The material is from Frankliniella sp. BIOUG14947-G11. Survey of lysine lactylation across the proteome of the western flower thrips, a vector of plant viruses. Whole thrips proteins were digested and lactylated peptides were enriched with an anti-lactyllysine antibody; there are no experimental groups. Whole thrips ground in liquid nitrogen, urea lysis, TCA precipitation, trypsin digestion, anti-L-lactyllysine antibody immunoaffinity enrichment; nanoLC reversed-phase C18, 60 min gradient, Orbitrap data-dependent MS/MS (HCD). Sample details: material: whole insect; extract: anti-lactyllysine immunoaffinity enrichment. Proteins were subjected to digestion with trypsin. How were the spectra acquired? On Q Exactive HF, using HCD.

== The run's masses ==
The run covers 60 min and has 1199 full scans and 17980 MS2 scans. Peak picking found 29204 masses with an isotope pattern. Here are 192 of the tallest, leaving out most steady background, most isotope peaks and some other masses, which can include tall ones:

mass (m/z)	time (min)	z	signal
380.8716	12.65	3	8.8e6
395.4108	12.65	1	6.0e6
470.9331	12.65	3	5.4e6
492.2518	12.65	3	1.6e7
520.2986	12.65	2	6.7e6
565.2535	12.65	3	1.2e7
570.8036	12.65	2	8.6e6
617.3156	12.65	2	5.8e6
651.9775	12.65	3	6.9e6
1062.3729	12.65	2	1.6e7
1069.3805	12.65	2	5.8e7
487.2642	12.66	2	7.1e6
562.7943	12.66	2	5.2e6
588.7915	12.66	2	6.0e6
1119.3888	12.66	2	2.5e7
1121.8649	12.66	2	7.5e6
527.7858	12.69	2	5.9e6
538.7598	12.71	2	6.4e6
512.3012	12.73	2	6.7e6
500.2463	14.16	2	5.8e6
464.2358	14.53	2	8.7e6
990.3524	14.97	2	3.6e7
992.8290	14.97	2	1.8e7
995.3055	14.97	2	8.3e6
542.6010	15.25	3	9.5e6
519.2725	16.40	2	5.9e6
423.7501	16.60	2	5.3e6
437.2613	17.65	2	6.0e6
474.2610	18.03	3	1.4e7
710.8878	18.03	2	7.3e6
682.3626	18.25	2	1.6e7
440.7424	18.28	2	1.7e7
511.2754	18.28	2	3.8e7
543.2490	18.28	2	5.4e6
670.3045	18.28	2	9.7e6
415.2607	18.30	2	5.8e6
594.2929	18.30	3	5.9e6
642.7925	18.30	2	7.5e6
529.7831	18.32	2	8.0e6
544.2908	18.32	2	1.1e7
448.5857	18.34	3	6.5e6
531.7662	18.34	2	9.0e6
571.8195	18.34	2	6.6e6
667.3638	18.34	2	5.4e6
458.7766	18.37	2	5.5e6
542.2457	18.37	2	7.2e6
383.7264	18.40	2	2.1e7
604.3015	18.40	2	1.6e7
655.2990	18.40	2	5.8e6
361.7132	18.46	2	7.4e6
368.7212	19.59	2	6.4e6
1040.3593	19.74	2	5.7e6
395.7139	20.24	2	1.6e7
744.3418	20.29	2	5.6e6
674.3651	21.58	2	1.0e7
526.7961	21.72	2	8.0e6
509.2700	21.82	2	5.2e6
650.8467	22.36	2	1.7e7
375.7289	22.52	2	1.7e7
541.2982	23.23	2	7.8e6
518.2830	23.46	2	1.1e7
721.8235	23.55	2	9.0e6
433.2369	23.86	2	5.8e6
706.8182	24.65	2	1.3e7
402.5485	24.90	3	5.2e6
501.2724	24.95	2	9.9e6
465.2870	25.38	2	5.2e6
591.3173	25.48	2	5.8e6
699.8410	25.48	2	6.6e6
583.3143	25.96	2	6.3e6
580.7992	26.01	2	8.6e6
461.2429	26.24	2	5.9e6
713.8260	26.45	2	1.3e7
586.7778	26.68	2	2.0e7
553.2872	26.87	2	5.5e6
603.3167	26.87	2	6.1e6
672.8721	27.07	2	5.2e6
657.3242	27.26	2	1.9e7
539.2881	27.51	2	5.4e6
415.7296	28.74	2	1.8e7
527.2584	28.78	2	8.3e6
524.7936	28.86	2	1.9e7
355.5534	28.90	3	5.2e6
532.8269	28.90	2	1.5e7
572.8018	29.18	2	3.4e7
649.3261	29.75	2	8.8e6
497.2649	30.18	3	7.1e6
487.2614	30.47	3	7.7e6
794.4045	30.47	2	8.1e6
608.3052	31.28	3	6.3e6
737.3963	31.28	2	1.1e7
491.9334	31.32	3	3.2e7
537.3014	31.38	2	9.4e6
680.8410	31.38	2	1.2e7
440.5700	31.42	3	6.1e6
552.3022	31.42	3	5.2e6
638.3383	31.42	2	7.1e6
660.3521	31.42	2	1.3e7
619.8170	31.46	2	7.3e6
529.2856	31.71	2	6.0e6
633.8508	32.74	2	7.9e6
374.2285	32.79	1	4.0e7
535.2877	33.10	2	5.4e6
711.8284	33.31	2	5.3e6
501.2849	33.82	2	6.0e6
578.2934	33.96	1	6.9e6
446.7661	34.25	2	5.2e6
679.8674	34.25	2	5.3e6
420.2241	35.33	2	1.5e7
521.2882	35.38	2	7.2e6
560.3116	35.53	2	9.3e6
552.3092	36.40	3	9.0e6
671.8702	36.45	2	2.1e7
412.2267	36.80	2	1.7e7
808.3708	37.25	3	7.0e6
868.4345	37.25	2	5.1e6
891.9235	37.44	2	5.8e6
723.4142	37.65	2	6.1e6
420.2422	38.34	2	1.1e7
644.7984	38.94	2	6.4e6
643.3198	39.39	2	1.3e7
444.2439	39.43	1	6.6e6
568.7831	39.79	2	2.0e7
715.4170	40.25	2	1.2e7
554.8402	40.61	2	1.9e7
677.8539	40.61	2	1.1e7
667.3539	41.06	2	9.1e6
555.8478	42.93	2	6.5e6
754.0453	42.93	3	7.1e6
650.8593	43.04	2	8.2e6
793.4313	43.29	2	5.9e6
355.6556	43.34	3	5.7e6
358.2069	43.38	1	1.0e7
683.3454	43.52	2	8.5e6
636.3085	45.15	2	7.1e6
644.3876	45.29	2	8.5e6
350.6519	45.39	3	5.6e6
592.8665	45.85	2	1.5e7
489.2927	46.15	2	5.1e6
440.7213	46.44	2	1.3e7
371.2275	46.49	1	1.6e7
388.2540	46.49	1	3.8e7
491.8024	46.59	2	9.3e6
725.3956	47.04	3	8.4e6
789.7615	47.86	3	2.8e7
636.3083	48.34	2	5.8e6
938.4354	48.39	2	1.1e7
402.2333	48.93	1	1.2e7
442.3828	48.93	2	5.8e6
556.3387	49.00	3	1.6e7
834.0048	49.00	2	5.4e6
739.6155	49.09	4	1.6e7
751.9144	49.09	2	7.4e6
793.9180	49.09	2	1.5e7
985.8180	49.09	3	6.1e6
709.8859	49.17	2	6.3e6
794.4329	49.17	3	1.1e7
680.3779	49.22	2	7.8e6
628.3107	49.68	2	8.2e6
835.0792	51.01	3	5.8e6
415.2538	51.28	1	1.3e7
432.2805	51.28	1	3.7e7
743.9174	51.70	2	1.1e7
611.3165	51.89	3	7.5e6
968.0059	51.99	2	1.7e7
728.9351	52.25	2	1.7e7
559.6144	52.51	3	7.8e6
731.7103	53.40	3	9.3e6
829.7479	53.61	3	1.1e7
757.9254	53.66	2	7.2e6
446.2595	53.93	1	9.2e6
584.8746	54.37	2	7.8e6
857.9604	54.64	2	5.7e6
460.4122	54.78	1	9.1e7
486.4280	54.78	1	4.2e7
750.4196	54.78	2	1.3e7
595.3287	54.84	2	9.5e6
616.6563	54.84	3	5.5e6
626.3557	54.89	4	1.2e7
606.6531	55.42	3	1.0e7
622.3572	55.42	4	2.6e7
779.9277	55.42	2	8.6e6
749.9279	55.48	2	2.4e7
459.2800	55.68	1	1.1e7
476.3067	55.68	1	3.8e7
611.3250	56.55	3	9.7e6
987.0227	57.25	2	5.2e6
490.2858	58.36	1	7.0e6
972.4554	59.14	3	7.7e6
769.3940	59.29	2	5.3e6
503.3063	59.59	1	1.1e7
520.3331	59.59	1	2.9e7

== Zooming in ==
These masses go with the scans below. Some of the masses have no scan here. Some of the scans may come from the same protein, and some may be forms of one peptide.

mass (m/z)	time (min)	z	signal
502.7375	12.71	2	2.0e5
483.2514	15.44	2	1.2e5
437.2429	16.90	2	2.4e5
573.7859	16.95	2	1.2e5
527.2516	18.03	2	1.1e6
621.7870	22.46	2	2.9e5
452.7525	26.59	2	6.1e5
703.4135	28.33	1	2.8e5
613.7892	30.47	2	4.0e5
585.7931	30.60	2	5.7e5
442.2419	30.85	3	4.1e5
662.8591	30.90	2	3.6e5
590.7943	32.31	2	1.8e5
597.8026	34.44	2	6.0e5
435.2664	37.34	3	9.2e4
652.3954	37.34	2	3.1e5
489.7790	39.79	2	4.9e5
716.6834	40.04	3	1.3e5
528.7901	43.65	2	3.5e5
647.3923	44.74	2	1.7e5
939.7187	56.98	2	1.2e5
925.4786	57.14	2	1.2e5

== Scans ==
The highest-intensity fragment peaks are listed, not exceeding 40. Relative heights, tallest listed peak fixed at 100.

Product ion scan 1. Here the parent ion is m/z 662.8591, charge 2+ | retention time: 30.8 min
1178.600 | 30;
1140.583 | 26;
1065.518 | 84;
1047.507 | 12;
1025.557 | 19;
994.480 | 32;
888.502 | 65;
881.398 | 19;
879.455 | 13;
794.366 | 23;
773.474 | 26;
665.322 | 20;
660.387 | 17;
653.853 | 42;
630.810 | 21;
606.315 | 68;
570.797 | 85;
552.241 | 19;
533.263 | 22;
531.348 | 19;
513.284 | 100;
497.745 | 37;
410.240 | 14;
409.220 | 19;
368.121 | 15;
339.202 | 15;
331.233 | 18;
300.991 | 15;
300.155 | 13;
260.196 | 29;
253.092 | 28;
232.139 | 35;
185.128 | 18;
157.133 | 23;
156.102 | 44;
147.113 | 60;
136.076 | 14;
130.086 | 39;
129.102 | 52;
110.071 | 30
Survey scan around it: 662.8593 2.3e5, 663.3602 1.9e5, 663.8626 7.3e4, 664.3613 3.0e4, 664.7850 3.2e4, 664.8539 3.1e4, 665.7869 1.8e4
Plausible peptides:
1) LADHDIEK[Lactyl]AIK	0.90
Peak assignments:
m/z 110.07: H immonium
m/z 129.10: y1-H2O
m/z 130.09: y1-NH3
m/z 147.11: y1
m/z 157.13: a2
m/z 185.13: b2
m/z 253.09: int DH
m/z 260.20: y2
m/z 300.16: b3
m/z 331.23: y3
m/z 368.12: int DHD
m/z 497.75: b8 2+
m/z 513.28: y8 2+
m/z 531.35: y4
m/z 533.26: b9 2+
m/z 552.24: b5
m/z 570.80: y9 2+
m/z 606.32: y10 2+
m/z 653.85: parent-H2O 2+
m/z 660.39: y5
m/z 665.32: b6
m/z 773.47: y6
m/z 794.37: b7
m/z 888.50: y7
m/z 994.48: b8
m/z 1025.56: y8
m/z 1047.51: b9-H2O
m/z 1065.52: b9
m/z 1140.58: y9
m/z 1178.60: b10

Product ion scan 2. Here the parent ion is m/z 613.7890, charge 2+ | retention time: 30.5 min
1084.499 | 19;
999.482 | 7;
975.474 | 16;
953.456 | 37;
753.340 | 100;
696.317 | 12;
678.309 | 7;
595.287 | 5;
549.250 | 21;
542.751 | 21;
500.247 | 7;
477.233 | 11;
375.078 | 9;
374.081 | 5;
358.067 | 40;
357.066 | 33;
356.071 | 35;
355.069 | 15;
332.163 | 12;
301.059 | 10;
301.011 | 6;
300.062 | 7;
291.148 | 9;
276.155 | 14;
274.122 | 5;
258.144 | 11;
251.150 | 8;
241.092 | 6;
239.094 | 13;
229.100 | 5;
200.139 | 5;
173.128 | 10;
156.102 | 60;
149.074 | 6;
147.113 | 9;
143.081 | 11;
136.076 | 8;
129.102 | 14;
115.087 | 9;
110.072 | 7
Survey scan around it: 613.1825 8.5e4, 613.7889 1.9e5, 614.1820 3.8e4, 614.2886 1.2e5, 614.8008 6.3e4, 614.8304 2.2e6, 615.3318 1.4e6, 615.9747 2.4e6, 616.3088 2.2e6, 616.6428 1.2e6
Plausible peptides:
1) AAMK[Lactyl]GFGTDEK	0.90
Peak assignments:
m/z 115.09: a2
m/z 129.10: y1-H2O
m/z 143.08: b2
m/z 147.11: y1
m/z 258.14: y2-H2O
m/z 274.12: b3
m/z 276.16: y2
m/z 332.16: int MK[Lactyl]
m/z 477.23: y8 2+
m/z 542.75: y9 2+
m/z 549.25: y5
m/z 678.31: y6-H2O
m/z 696.32: y6
m/z 753.34: y7
m/z 953.46: y8
m/z 1084.50: y9

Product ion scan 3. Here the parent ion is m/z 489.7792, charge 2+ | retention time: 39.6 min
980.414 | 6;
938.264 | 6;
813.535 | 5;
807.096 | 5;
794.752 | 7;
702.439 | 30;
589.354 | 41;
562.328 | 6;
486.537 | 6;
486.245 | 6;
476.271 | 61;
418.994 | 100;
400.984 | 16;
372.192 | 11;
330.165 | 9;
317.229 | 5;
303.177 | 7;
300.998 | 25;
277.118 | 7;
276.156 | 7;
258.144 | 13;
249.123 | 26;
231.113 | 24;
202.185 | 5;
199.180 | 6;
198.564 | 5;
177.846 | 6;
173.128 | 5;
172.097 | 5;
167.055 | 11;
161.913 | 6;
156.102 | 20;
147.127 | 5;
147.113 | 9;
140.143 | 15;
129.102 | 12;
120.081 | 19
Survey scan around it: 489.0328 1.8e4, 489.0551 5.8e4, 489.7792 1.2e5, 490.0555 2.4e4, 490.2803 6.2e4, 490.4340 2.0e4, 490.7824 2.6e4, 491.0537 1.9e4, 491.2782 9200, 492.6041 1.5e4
Plausible peptides:
1) EFLIK[Lactyl]EK	0.80
2) FELLTVEK	0.10
Another sequence also explains some of the peaks.
Peak assignments for the leading candidate:
m/z 120.08: F immonium
m/z 129.10: y1-H2O
m/z 147.11: y1
m/z 249.12: a2
m/z 258.14: y2-H2O
m/z 276.16: y2
m/z 277.12: b2
m/z 330.17: int K[Lactyl]E
m/z 372.19: b3-H2O
m/z 476.27: y3
m/z 589.35: y4
m/z 702.44: y5

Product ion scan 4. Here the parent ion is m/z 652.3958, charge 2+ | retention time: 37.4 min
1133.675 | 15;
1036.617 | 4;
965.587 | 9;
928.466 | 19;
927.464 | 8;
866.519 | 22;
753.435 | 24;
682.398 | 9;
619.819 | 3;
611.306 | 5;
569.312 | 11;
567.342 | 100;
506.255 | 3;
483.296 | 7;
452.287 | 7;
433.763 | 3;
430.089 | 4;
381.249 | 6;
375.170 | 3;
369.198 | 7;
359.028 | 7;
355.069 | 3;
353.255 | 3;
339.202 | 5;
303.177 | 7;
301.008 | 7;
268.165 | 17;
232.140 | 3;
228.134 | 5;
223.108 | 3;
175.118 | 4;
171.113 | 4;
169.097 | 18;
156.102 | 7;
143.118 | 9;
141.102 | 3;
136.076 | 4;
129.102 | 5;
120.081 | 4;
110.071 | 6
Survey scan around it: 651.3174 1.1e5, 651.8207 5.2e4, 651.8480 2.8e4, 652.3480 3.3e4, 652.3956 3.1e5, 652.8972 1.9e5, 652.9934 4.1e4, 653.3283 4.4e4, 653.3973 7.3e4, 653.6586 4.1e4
Plausible peptides:
1) AVPAVLAIK[Lactyl]HGR	0.90
Peak assignments:
m/z 110.07: H immonium
m/z 141.10: int PA-CO
m/z 143.12: a2
m/z 169.10: int PA
m/z 171.11: b2
m/z 175.12: y1
m/z 232.14: y2
m/z 268.17: b3
m/z 339.20: b4
m/z 369.20: y3
m/z 381.25: int PAVL
m/z 433.76: y7 2+
m/z 452.29: int PAVLA
m/z 483.30: y8 2+
m/z 567.34: y10 2+
m/z 569.31: y4
m/z 682.40: y5
m/z 753.44: y6
m/z 866.52: y7
m/z 965.59: y8
m/z 1036.62: y9
m/z 1133.68: y10

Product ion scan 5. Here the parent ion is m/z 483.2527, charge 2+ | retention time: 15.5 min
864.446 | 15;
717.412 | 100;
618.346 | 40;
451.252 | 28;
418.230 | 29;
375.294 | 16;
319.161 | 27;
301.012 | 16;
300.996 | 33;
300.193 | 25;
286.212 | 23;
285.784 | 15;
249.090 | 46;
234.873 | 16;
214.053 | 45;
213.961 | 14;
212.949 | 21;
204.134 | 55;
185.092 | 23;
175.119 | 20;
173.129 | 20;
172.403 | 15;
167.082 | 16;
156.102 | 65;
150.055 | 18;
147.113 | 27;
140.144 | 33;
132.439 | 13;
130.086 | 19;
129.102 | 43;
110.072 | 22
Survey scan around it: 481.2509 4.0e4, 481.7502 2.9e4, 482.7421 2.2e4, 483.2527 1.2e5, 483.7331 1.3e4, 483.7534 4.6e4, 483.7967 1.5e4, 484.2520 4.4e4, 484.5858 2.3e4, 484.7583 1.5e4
Plausible peptides:
1) TM[Oxidation]VK[Lactyl]VDGK	0.90
Peak assignments:
m/z 129.10: y1-H2O
m/z 130.09: y1-NH3
m/z 147.11: y1
m/z 185.09: b2-CH4SO
m/z 204.13: y2
m/z 249.09: b2
m/z 319.16: y3
m/z 418.23: y4
m/z 451.25: parent-CH4SO 2+
m/z 618.35: y5
m/z 717.41: y6
m/z 864.45: y7

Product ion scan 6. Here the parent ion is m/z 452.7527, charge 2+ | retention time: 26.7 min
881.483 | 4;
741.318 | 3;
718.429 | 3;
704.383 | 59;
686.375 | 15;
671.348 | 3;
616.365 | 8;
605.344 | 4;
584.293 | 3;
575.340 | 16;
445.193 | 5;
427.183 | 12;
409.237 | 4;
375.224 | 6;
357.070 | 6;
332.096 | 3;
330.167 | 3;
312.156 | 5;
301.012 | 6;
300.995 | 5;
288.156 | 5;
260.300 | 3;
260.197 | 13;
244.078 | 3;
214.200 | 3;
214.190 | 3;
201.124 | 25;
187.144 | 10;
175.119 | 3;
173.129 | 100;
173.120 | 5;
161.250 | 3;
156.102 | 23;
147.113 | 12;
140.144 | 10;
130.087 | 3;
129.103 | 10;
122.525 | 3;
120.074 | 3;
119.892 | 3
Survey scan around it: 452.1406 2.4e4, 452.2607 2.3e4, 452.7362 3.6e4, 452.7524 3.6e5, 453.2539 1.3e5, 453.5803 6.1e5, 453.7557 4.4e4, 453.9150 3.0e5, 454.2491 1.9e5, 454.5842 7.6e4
Plausible peptides:
1) SLEK[Lactyl]DLK	0.75
Peak assignments:
m/z 129.10: y1-H2O
m/z 130.09: y1-NH3
m/z 147.11: y1
m/z 173.13: a2
m/z 201.12: b2
m/z 260.20: y2
m/z 312.16: b3-H2O
m/z 330.17: b3
m/z 375.22: y3
m/z 409.24: y6 2+
m/z 427.18: int EK[Lactyl]D-H2O
m/z 445.19: int EK[Lactyl]D
m/z 575.34: y4
m/z 686.38: y5-H2O
m/z 704.38: y5

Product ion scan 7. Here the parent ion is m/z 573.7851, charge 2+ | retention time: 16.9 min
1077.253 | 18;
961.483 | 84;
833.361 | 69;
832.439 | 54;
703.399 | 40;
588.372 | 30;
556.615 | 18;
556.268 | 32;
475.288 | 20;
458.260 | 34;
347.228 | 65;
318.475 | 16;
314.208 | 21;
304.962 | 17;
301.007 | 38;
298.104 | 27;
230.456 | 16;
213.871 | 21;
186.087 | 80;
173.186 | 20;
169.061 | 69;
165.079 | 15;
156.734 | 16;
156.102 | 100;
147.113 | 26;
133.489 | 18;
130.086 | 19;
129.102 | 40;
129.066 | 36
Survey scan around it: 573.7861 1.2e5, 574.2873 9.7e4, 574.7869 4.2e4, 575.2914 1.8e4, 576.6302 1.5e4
Plausible peptides:
1) GQEEDIQK[Lactyl]K	0.90
Peak assignments:
m/z 129.10: y1-H2O
m/z 130.09: y1-NH3
m/z 147.11: y1
m/z 169.06: b2-NH3
m/z 186.09: b2
m/z 298.10: b3-NH3
m/z 347.23: y2
m/z 458.26: y3-NH3
m/z 475.29: y3
m/z 588.37: y4
m/z 703.40: y5
m/z 832.44: y6
m/z 961.48: y7

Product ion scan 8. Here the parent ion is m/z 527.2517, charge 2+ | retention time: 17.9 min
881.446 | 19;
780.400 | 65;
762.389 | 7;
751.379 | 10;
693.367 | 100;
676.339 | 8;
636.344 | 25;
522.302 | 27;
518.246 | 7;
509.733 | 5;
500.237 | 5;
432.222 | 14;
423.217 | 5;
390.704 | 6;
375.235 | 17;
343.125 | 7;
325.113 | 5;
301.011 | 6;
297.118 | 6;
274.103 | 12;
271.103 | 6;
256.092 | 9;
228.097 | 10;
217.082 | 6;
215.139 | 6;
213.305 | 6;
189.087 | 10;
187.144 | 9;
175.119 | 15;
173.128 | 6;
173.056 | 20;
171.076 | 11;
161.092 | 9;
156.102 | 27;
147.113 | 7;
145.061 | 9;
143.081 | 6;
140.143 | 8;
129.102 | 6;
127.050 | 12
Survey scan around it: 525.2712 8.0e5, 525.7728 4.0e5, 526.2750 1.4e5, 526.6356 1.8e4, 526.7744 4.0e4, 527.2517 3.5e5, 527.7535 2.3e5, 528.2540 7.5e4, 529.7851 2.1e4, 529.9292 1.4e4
Plausible peptides:
1) GDTSGNFK[Lactyl]R	0.90
Peak assignments:
m/z 145.06: a2
m/z 161.09: int TS-CO
m/z 171.08: int TS-H2O
m/z 173.06: b2
m/z 175.12: y1
m/z 189.09: int TS
m/z 217.08: int DT
m/z 256.09: b3-H2O
m/z 274.10: b3
m/z 343.13: b4-H2O
m/z 375.24: y2
m/z 390.70: y6 2+
m/z 432.22: y7-H2O 2+
m/z 518.25: parent-H2O 2+
m/z 522.30: y3
m/z 636.34: y4
m/z 676.34: y5-NH3
m/z 693.37: y5
m/z 762.39: y6-H2O
m/z 780.40: y6
m/z 881.45: y7

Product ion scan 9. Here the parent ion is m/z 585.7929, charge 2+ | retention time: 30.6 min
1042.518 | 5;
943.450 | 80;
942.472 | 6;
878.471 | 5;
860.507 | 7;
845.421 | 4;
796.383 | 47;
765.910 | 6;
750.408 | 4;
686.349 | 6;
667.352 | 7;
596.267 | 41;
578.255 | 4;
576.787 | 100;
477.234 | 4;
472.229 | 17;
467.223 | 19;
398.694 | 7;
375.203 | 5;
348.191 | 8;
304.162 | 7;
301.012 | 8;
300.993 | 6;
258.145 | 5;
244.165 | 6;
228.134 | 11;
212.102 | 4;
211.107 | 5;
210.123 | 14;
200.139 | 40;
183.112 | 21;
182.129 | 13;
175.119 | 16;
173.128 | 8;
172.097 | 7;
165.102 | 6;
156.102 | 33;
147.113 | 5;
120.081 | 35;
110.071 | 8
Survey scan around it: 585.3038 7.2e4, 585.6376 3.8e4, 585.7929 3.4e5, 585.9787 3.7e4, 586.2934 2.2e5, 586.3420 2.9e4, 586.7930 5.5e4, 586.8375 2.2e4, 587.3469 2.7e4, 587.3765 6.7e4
Plausible peptides:
1) QVFK[Lactyl]EYER	0.90
Peak assignments:
m/z 120.08: F immonium
m/z 175.12: y1
m/z 200.14: a2
m/z 210.12: b2-H2O
m/z 211.11: b2-NH3
m/z 228.13: b2
m/z 304.16: y2
m/z 348.19: int FK[Lactyl]
m/z 375.20: b3
m/z 398.69: y5 2+
m/z 467.22: y3
m/z 472.23: y6 2+
m/z 477.23: int FK[Lactyl]E
m/z 576.79: parent-H2O 2+
m/z 578.26: y4-H2O
m/z 596.27: y4
m/z 686.35: b5-H2O
m/z 796.38: y5
m/z 943.45: y6
m/z 1042.52: y7

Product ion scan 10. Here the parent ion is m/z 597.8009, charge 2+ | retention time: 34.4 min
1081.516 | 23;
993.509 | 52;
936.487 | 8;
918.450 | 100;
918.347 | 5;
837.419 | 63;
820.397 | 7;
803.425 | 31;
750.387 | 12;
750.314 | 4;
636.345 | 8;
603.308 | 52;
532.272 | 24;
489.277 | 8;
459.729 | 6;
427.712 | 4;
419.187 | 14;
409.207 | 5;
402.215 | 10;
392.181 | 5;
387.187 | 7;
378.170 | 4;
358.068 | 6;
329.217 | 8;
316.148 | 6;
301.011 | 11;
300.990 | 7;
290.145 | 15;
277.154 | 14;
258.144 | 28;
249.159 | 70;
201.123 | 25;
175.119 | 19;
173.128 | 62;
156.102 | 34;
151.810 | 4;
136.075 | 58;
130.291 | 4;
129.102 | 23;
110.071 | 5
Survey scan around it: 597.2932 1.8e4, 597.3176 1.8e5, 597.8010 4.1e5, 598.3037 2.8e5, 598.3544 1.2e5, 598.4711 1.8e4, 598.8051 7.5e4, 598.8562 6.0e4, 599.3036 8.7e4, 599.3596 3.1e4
Plausible peptides:
1) LYDK[Lactyl]ALEDR	0.90
Peak assignments:
m/z 136.08: Y immonium
m/z 175.12: y1
m/z 249.16: a2
m/z 277.15: b2
m/z 290.15: y2
m/z 316.15: int DK[Lactyl]
m/z 387.19: int DK[Lactyl]A
m/z 392.18: b3
m/z 402.22: y6 2+
m/z 419.19: y3
m/z 459.73: y7 2+
m/z 532.27: y4
m/z 603.31: y5
m/z 803.43: y6
m/z 918.45: y7
m/z 1081.52: y8

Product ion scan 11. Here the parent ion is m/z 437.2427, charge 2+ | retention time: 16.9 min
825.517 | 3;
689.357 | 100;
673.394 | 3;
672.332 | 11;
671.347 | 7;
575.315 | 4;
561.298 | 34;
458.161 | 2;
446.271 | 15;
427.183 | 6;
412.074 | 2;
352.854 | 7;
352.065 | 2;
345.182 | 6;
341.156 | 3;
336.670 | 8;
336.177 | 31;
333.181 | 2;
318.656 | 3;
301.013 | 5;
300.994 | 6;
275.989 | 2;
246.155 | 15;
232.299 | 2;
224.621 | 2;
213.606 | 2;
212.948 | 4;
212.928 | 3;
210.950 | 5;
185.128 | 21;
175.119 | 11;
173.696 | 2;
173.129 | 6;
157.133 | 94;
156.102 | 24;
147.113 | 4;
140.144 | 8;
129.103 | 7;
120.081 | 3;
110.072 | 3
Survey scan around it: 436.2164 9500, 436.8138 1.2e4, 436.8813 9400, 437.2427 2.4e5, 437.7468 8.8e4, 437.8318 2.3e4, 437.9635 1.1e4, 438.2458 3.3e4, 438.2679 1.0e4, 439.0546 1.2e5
Plausible peptides:
1) AIQDK[Lactyl]AR	0.90
Peak assignments:
m/z 157.13: a2
m/z 175.12: y1
m/z 185.13: b2
m/z 246.16: y2
m/z 336.18: y5-H2O 2+
m/z 336.67: y5-NH3 2+
m/z 345.18: y5 2+
m/z 446.27: y3
m/z 561.30: y4
m/z 671.35: y5-H2O
m/z 672.33: y5-NH3
m/z 689.36: y5

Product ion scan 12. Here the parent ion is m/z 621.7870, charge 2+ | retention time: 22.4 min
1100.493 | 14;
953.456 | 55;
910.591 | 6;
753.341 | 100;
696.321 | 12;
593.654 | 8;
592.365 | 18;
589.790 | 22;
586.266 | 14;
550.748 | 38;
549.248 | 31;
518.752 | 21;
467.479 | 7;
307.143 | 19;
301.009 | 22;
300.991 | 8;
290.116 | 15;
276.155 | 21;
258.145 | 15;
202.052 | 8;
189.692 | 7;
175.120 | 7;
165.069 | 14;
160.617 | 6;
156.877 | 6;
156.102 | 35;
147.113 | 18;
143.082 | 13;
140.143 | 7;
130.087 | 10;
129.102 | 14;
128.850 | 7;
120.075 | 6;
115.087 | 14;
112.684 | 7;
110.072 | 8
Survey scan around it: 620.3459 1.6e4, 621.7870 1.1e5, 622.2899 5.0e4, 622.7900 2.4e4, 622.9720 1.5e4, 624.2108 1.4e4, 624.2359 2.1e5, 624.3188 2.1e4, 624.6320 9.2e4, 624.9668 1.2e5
Relative to scan 2, this peptide measures about 16.00 Da heavier. The peaks in common include scan 2's b2, y1, y2, y5, y6, y7 and y8. Shifted by that mass, divided by the ion's charge: scan 2's b3 to 290.12, y9 to 1100.49, y9 2+ to 550.75.
Plausible peptides:
1) AAM[Oxidation]K[Lactyl]GFGTDEK	0.90
Peak assignments:
m/z 115.09: a2
m/z 129.10: y1-H2O
m/z 130.09: y1-NH3
m/z 143.08: b2
m/z 147.11: y1
m/z 258.15: y2-H2O
m/z 276.16: y2
m/z 290.12: b3
m/z 518.75: y9-CH4SO 2+
m/z 549.25: y5
m/z 550.75: y9 2+
m/z 586.27: y10 2+
m/z 589.79: parent-CH4SO 2+
m/z 696.32: y6
m/z 753.34: y7
m/z 953.46: y8
m/z 1100.49: y9

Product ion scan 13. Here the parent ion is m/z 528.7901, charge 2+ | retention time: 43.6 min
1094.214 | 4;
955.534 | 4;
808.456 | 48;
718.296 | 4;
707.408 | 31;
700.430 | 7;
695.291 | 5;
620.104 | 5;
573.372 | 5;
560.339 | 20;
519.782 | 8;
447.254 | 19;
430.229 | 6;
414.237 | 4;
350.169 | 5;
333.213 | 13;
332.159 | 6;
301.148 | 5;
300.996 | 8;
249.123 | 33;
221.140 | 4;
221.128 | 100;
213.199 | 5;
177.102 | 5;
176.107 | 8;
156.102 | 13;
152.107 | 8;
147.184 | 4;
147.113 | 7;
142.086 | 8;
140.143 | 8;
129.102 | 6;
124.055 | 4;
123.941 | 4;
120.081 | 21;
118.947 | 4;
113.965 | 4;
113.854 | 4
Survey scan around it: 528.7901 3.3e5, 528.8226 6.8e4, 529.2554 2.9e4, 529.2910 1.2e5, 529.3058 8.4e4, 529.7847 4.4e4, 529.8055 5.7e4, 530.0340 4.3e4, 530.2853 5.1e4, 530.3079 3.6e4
Plausible peptides:
1) TFTFLNK[Carboxymethyl]K	0.75
Peak assignments:
m/z 120.08: F immonium
m/z 129.10: y1-H2O
m/z 147.11: y1
m/z 221.13: a2
m/z 249.12: b2
m/z 301.15: int NK[Carboxymethyl]
m/z 332.16: b3-H2O
m/z 333.21: y2
m/z 350.17: b3
m/z 414.24: int LNK[Carboxymethyl]
m/z 430.23: y3-NH3
m/z 447.25: y3
m/z 519.78: parent-H2O 2+
m/z 560.34: y4
m/z 707.41: y5
m/z 808.46: y6

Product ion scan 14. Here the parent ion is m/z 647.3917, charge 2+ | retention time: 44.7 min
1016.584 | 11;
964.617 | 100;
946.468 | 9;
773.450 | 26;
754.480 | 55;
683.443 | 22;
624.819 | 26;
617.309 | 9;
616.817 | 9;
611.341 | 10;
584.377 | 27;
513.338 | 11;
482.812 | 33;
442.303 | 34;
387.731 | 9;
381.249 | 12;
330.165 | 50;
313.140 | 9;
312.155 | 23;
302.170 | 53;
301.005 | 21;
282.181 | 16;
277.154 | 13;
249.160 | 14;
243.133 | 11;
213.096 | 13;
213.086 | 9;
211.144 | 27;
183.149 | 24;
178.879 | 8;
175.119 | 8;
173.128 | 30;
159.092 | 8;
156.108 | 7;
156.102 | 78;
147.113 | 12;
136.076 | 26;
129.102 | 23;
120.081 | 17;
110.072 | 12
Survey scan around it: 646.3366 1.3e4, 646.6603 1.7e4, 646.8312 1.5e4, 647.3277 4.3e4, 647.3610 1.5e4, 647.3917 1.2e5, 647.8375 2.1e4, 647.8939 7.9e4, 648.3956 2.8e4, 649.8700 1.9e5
Plausible peptides:
1) K[Lactyl]EPLAVAAPVVK	0.90
Peak assignments:
m/z 129.10: y1-H2O
m/z 147.11: y1
m/z 173.13: a1
m/z 183.15: int PL-CO
m/z 211.14: int PL
m/z 282.18: int PLA
m/z 302.17: a2
m/z 312.16: b2-H2O
m/z 313.14: b2-NH3
m/z 330.17: b2
m/z 381.25: int PLAV
m/z 442.30: y4
m/z 482.81: y10 2+
m/z 513.34: y5
m/z 584.38: y6
m/z 611.34: b5
m/z 683.44: y7
m/z 754.48: y8
m/z 964.62: y10

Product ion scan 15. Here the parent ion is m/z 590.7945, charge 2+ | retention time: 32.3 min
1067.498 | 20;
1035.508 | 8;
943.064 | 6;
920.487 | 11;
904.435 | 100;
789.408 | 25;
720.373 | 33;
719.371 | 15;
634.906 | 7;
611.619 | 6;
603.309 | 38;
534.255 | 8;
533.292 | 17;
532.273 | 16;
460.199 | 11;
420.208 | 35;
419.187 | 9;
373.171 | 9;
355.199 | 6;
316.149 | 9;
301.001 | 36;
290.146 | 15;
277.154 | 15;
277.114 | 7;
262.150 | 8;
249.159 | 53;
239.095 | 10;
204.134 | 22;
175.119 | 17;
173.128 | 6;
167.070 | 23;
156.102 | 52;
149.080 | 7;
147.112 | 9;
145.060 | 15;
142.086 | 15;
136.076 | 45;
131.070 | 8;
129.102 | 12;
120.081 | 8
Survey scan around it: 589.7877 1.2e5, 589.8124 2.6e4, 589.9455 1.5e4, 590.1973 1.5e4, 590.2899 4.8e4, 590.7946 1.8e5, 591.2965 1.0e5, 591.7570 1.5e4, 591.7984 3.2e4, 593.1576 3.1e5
Compared with scan 10, this peptide measures about 14.01 Da lighter. The peaks in common include that scan's b2, y1, y2, y3, y4 and y5. Shifted by that mass: that scan's y6 to 789.41, y7 to 904.44, y8 to 1067.50.
Plausible peptides:
1) LYDK[Carboxymethyl]ALEDR	0.75
Peak assignments:
m/z 136.08: Y immonium
m/z 175.12: y1
m/z 249.16: a2
m/z 277.15: b2
m/z 290.15: y2
m/z 373.17: int DK[Carboxymethyl]A
m/z 419.19: y3
m/z 532.27: y4
m/z 534.26: y8 2+
m/z 603.31: y5
m/z 789.41: y6
m/z 904.44: y7
m/z 1067.50: y8

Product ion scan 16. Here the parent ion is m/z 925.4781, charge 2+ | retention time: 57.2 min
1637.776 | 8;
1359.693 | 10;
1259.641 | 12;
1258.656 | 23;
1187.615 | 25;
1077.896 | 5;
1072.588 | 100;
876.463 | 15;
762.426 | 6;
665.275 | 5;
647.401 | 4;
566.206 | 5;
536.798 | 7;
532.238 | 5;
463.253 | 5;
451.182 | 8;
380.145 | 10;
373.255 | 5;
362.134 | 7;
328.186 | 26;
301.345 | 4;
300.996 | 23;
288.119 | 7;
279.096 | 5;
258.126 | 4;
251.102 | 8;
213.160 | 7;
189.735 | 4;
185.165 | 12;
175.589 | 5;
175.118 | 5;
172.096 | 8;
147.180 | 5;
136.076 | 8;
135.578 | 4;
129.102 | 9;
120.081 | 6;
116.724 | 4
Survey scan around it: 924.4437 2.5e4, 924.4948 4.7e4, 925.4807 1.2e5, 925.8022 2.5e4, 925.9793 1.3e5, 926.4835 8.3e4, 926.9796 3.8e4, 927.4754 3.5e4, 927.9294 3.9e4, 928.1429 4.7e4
Plausible peptides:
1) IVDYTADPVNGFNAVVR	0.99
Peak assignments:
m/z 120.08: F immonium
m/z 136.08: Y immonium
m/z 175.12: y1
m/z 185.17: a2
m/z 213.16: b2
m/z 251.10: int DY-CO
m/z 279.10: int DY
m/z 288.12: int TAD
m/z 328.19: b3
m/z 362.13: int DYT-H2O
m/z 373.26: y3
m/z 380.15: int DYT
m/z 451.18: int DYTA
m/z 536.80: y10 2+
m/z 762.43: y7
m/z 876.46: y8
m/z 1072.59: y10
m/z 1187.62: y11
m/z 1258.66: y12
m/z 1359.69: y13
m/z 1637.78: y15

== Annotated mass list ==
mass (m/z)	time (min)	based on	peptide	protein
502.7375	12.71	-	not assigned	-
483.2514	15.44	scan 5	TM[Oxidation]VK[Lactyl]VDGK	Large ribosomal subunit protein eL24 (A0A6J1S1Y0)
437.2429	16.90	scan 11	AIQDK[Lactyl]AR	NADH dehydrogenase [ubiquinone] 1 beta subcomplex subunit 4 (A0A6J1S4N5)
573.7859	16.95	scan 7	GQEEDIQK[Lactyl]K	Large ribosomal subunit protein eL24 (A0A6J1S1Y0)
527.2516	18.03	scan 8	GDTSGNFK[Lactyl]R	Annexin (A0A9C6XCZ6)
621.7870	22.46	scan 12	AAM[Oxidation]K[Lactyl]GFGTDEK	Annexin (A0A9C6XCZ6)
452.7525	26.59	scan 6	SLEK[Lactyl]DLK (uncertain)	Annexin (A0A9C6XCZ6), if the peptide is right
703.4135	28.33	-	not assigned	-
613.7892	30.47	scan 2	AAMK[Lactyl]GFGTDEK	Annexin (A0A9C6XCZ6)
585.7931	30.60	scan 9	QVFK[Lactyl]EYER	Annexin (A0A9C6XCZ6)
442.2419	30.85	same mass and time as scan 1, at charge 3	LADHDIEK[Lactyl]AIK	Annexin (A0A9C6XCZ6)
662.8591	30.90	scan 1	LADHDIEK[Lactyl]AIK	Annexin (A0A9C6XCZ6)
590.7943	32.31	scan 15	LYDK[Carboxymethyl]ALEDR (uncertain)	Annexin (A0A9C6XCZ6), if the peptide is right
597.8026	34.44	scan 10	LYDK[Lactyl]ALEDR	Annexin (A0A9C6XCZ6)
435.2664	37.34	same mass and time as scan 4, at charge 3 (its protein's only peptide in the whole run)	AVPAVLAIK[Lactyl]HGR	Thioredoxin, mitochondrial isoform X1 (A0A6J1SQ43) (rests on one peptide)
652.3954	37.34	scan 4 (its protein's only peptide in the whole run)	AVPAVLAIK[Lactyl]HGR	Thioredoxin, mitochondrial isoform X1 (A0A6J1SQ43) (rests on one peptide)
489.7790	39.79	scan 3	EFLIK[Lactyl]EK (uncertain)	NADH dehydrogenase [ubiquinone] 1 beta subcomplex subunit 4 (A0A6J1S4N5), if the peptide is right
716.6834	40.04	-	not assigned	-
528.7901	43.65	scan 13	TFTFLNK[Carboxymethyl]K (uncertain)	Large ribosomal subunit protein eL24 (A0A6J1S1Y0), if the peptide is right
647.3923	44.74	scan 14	K[Lactyl]EPLAVAAPVVK	Larval cuticle protein A3A-like (A0A9C6TT71)
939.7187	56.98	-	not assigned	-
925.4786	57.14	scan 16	IVDYTADPVNGFNAVVR	Larval cuticle protein A3A-like (A0A9C6TT71)

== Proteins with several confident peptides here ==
- Scans 1, 2, 8, 9, 10 and 12: 5 peptides of Annexin (LOC113210171, A0A9C6XCZ6, Frankliniella occidentalis). These scans cover residues 30-40, 147-155, 212-230 and 295-303 of its 321 residues. Scans 6 and 15 may belong here too.
- Scans 5 and 7: 2 peptides of Large ribosomal subunit protein eL24 (LOC113203907, A0A6J1S1Y0, Frankliniella occidentalis). These scans cover residues 20-27 and 62-70 of its 154 residues. Scan 13 may belong here too.
- Scans 14 and 16: 2 peptides of Larval cuticle protein A3A-like (LOC113202383, A0A9C6TT71, Frankliniella occidentalis). These scans cover residues 88-116 of its 158 residues.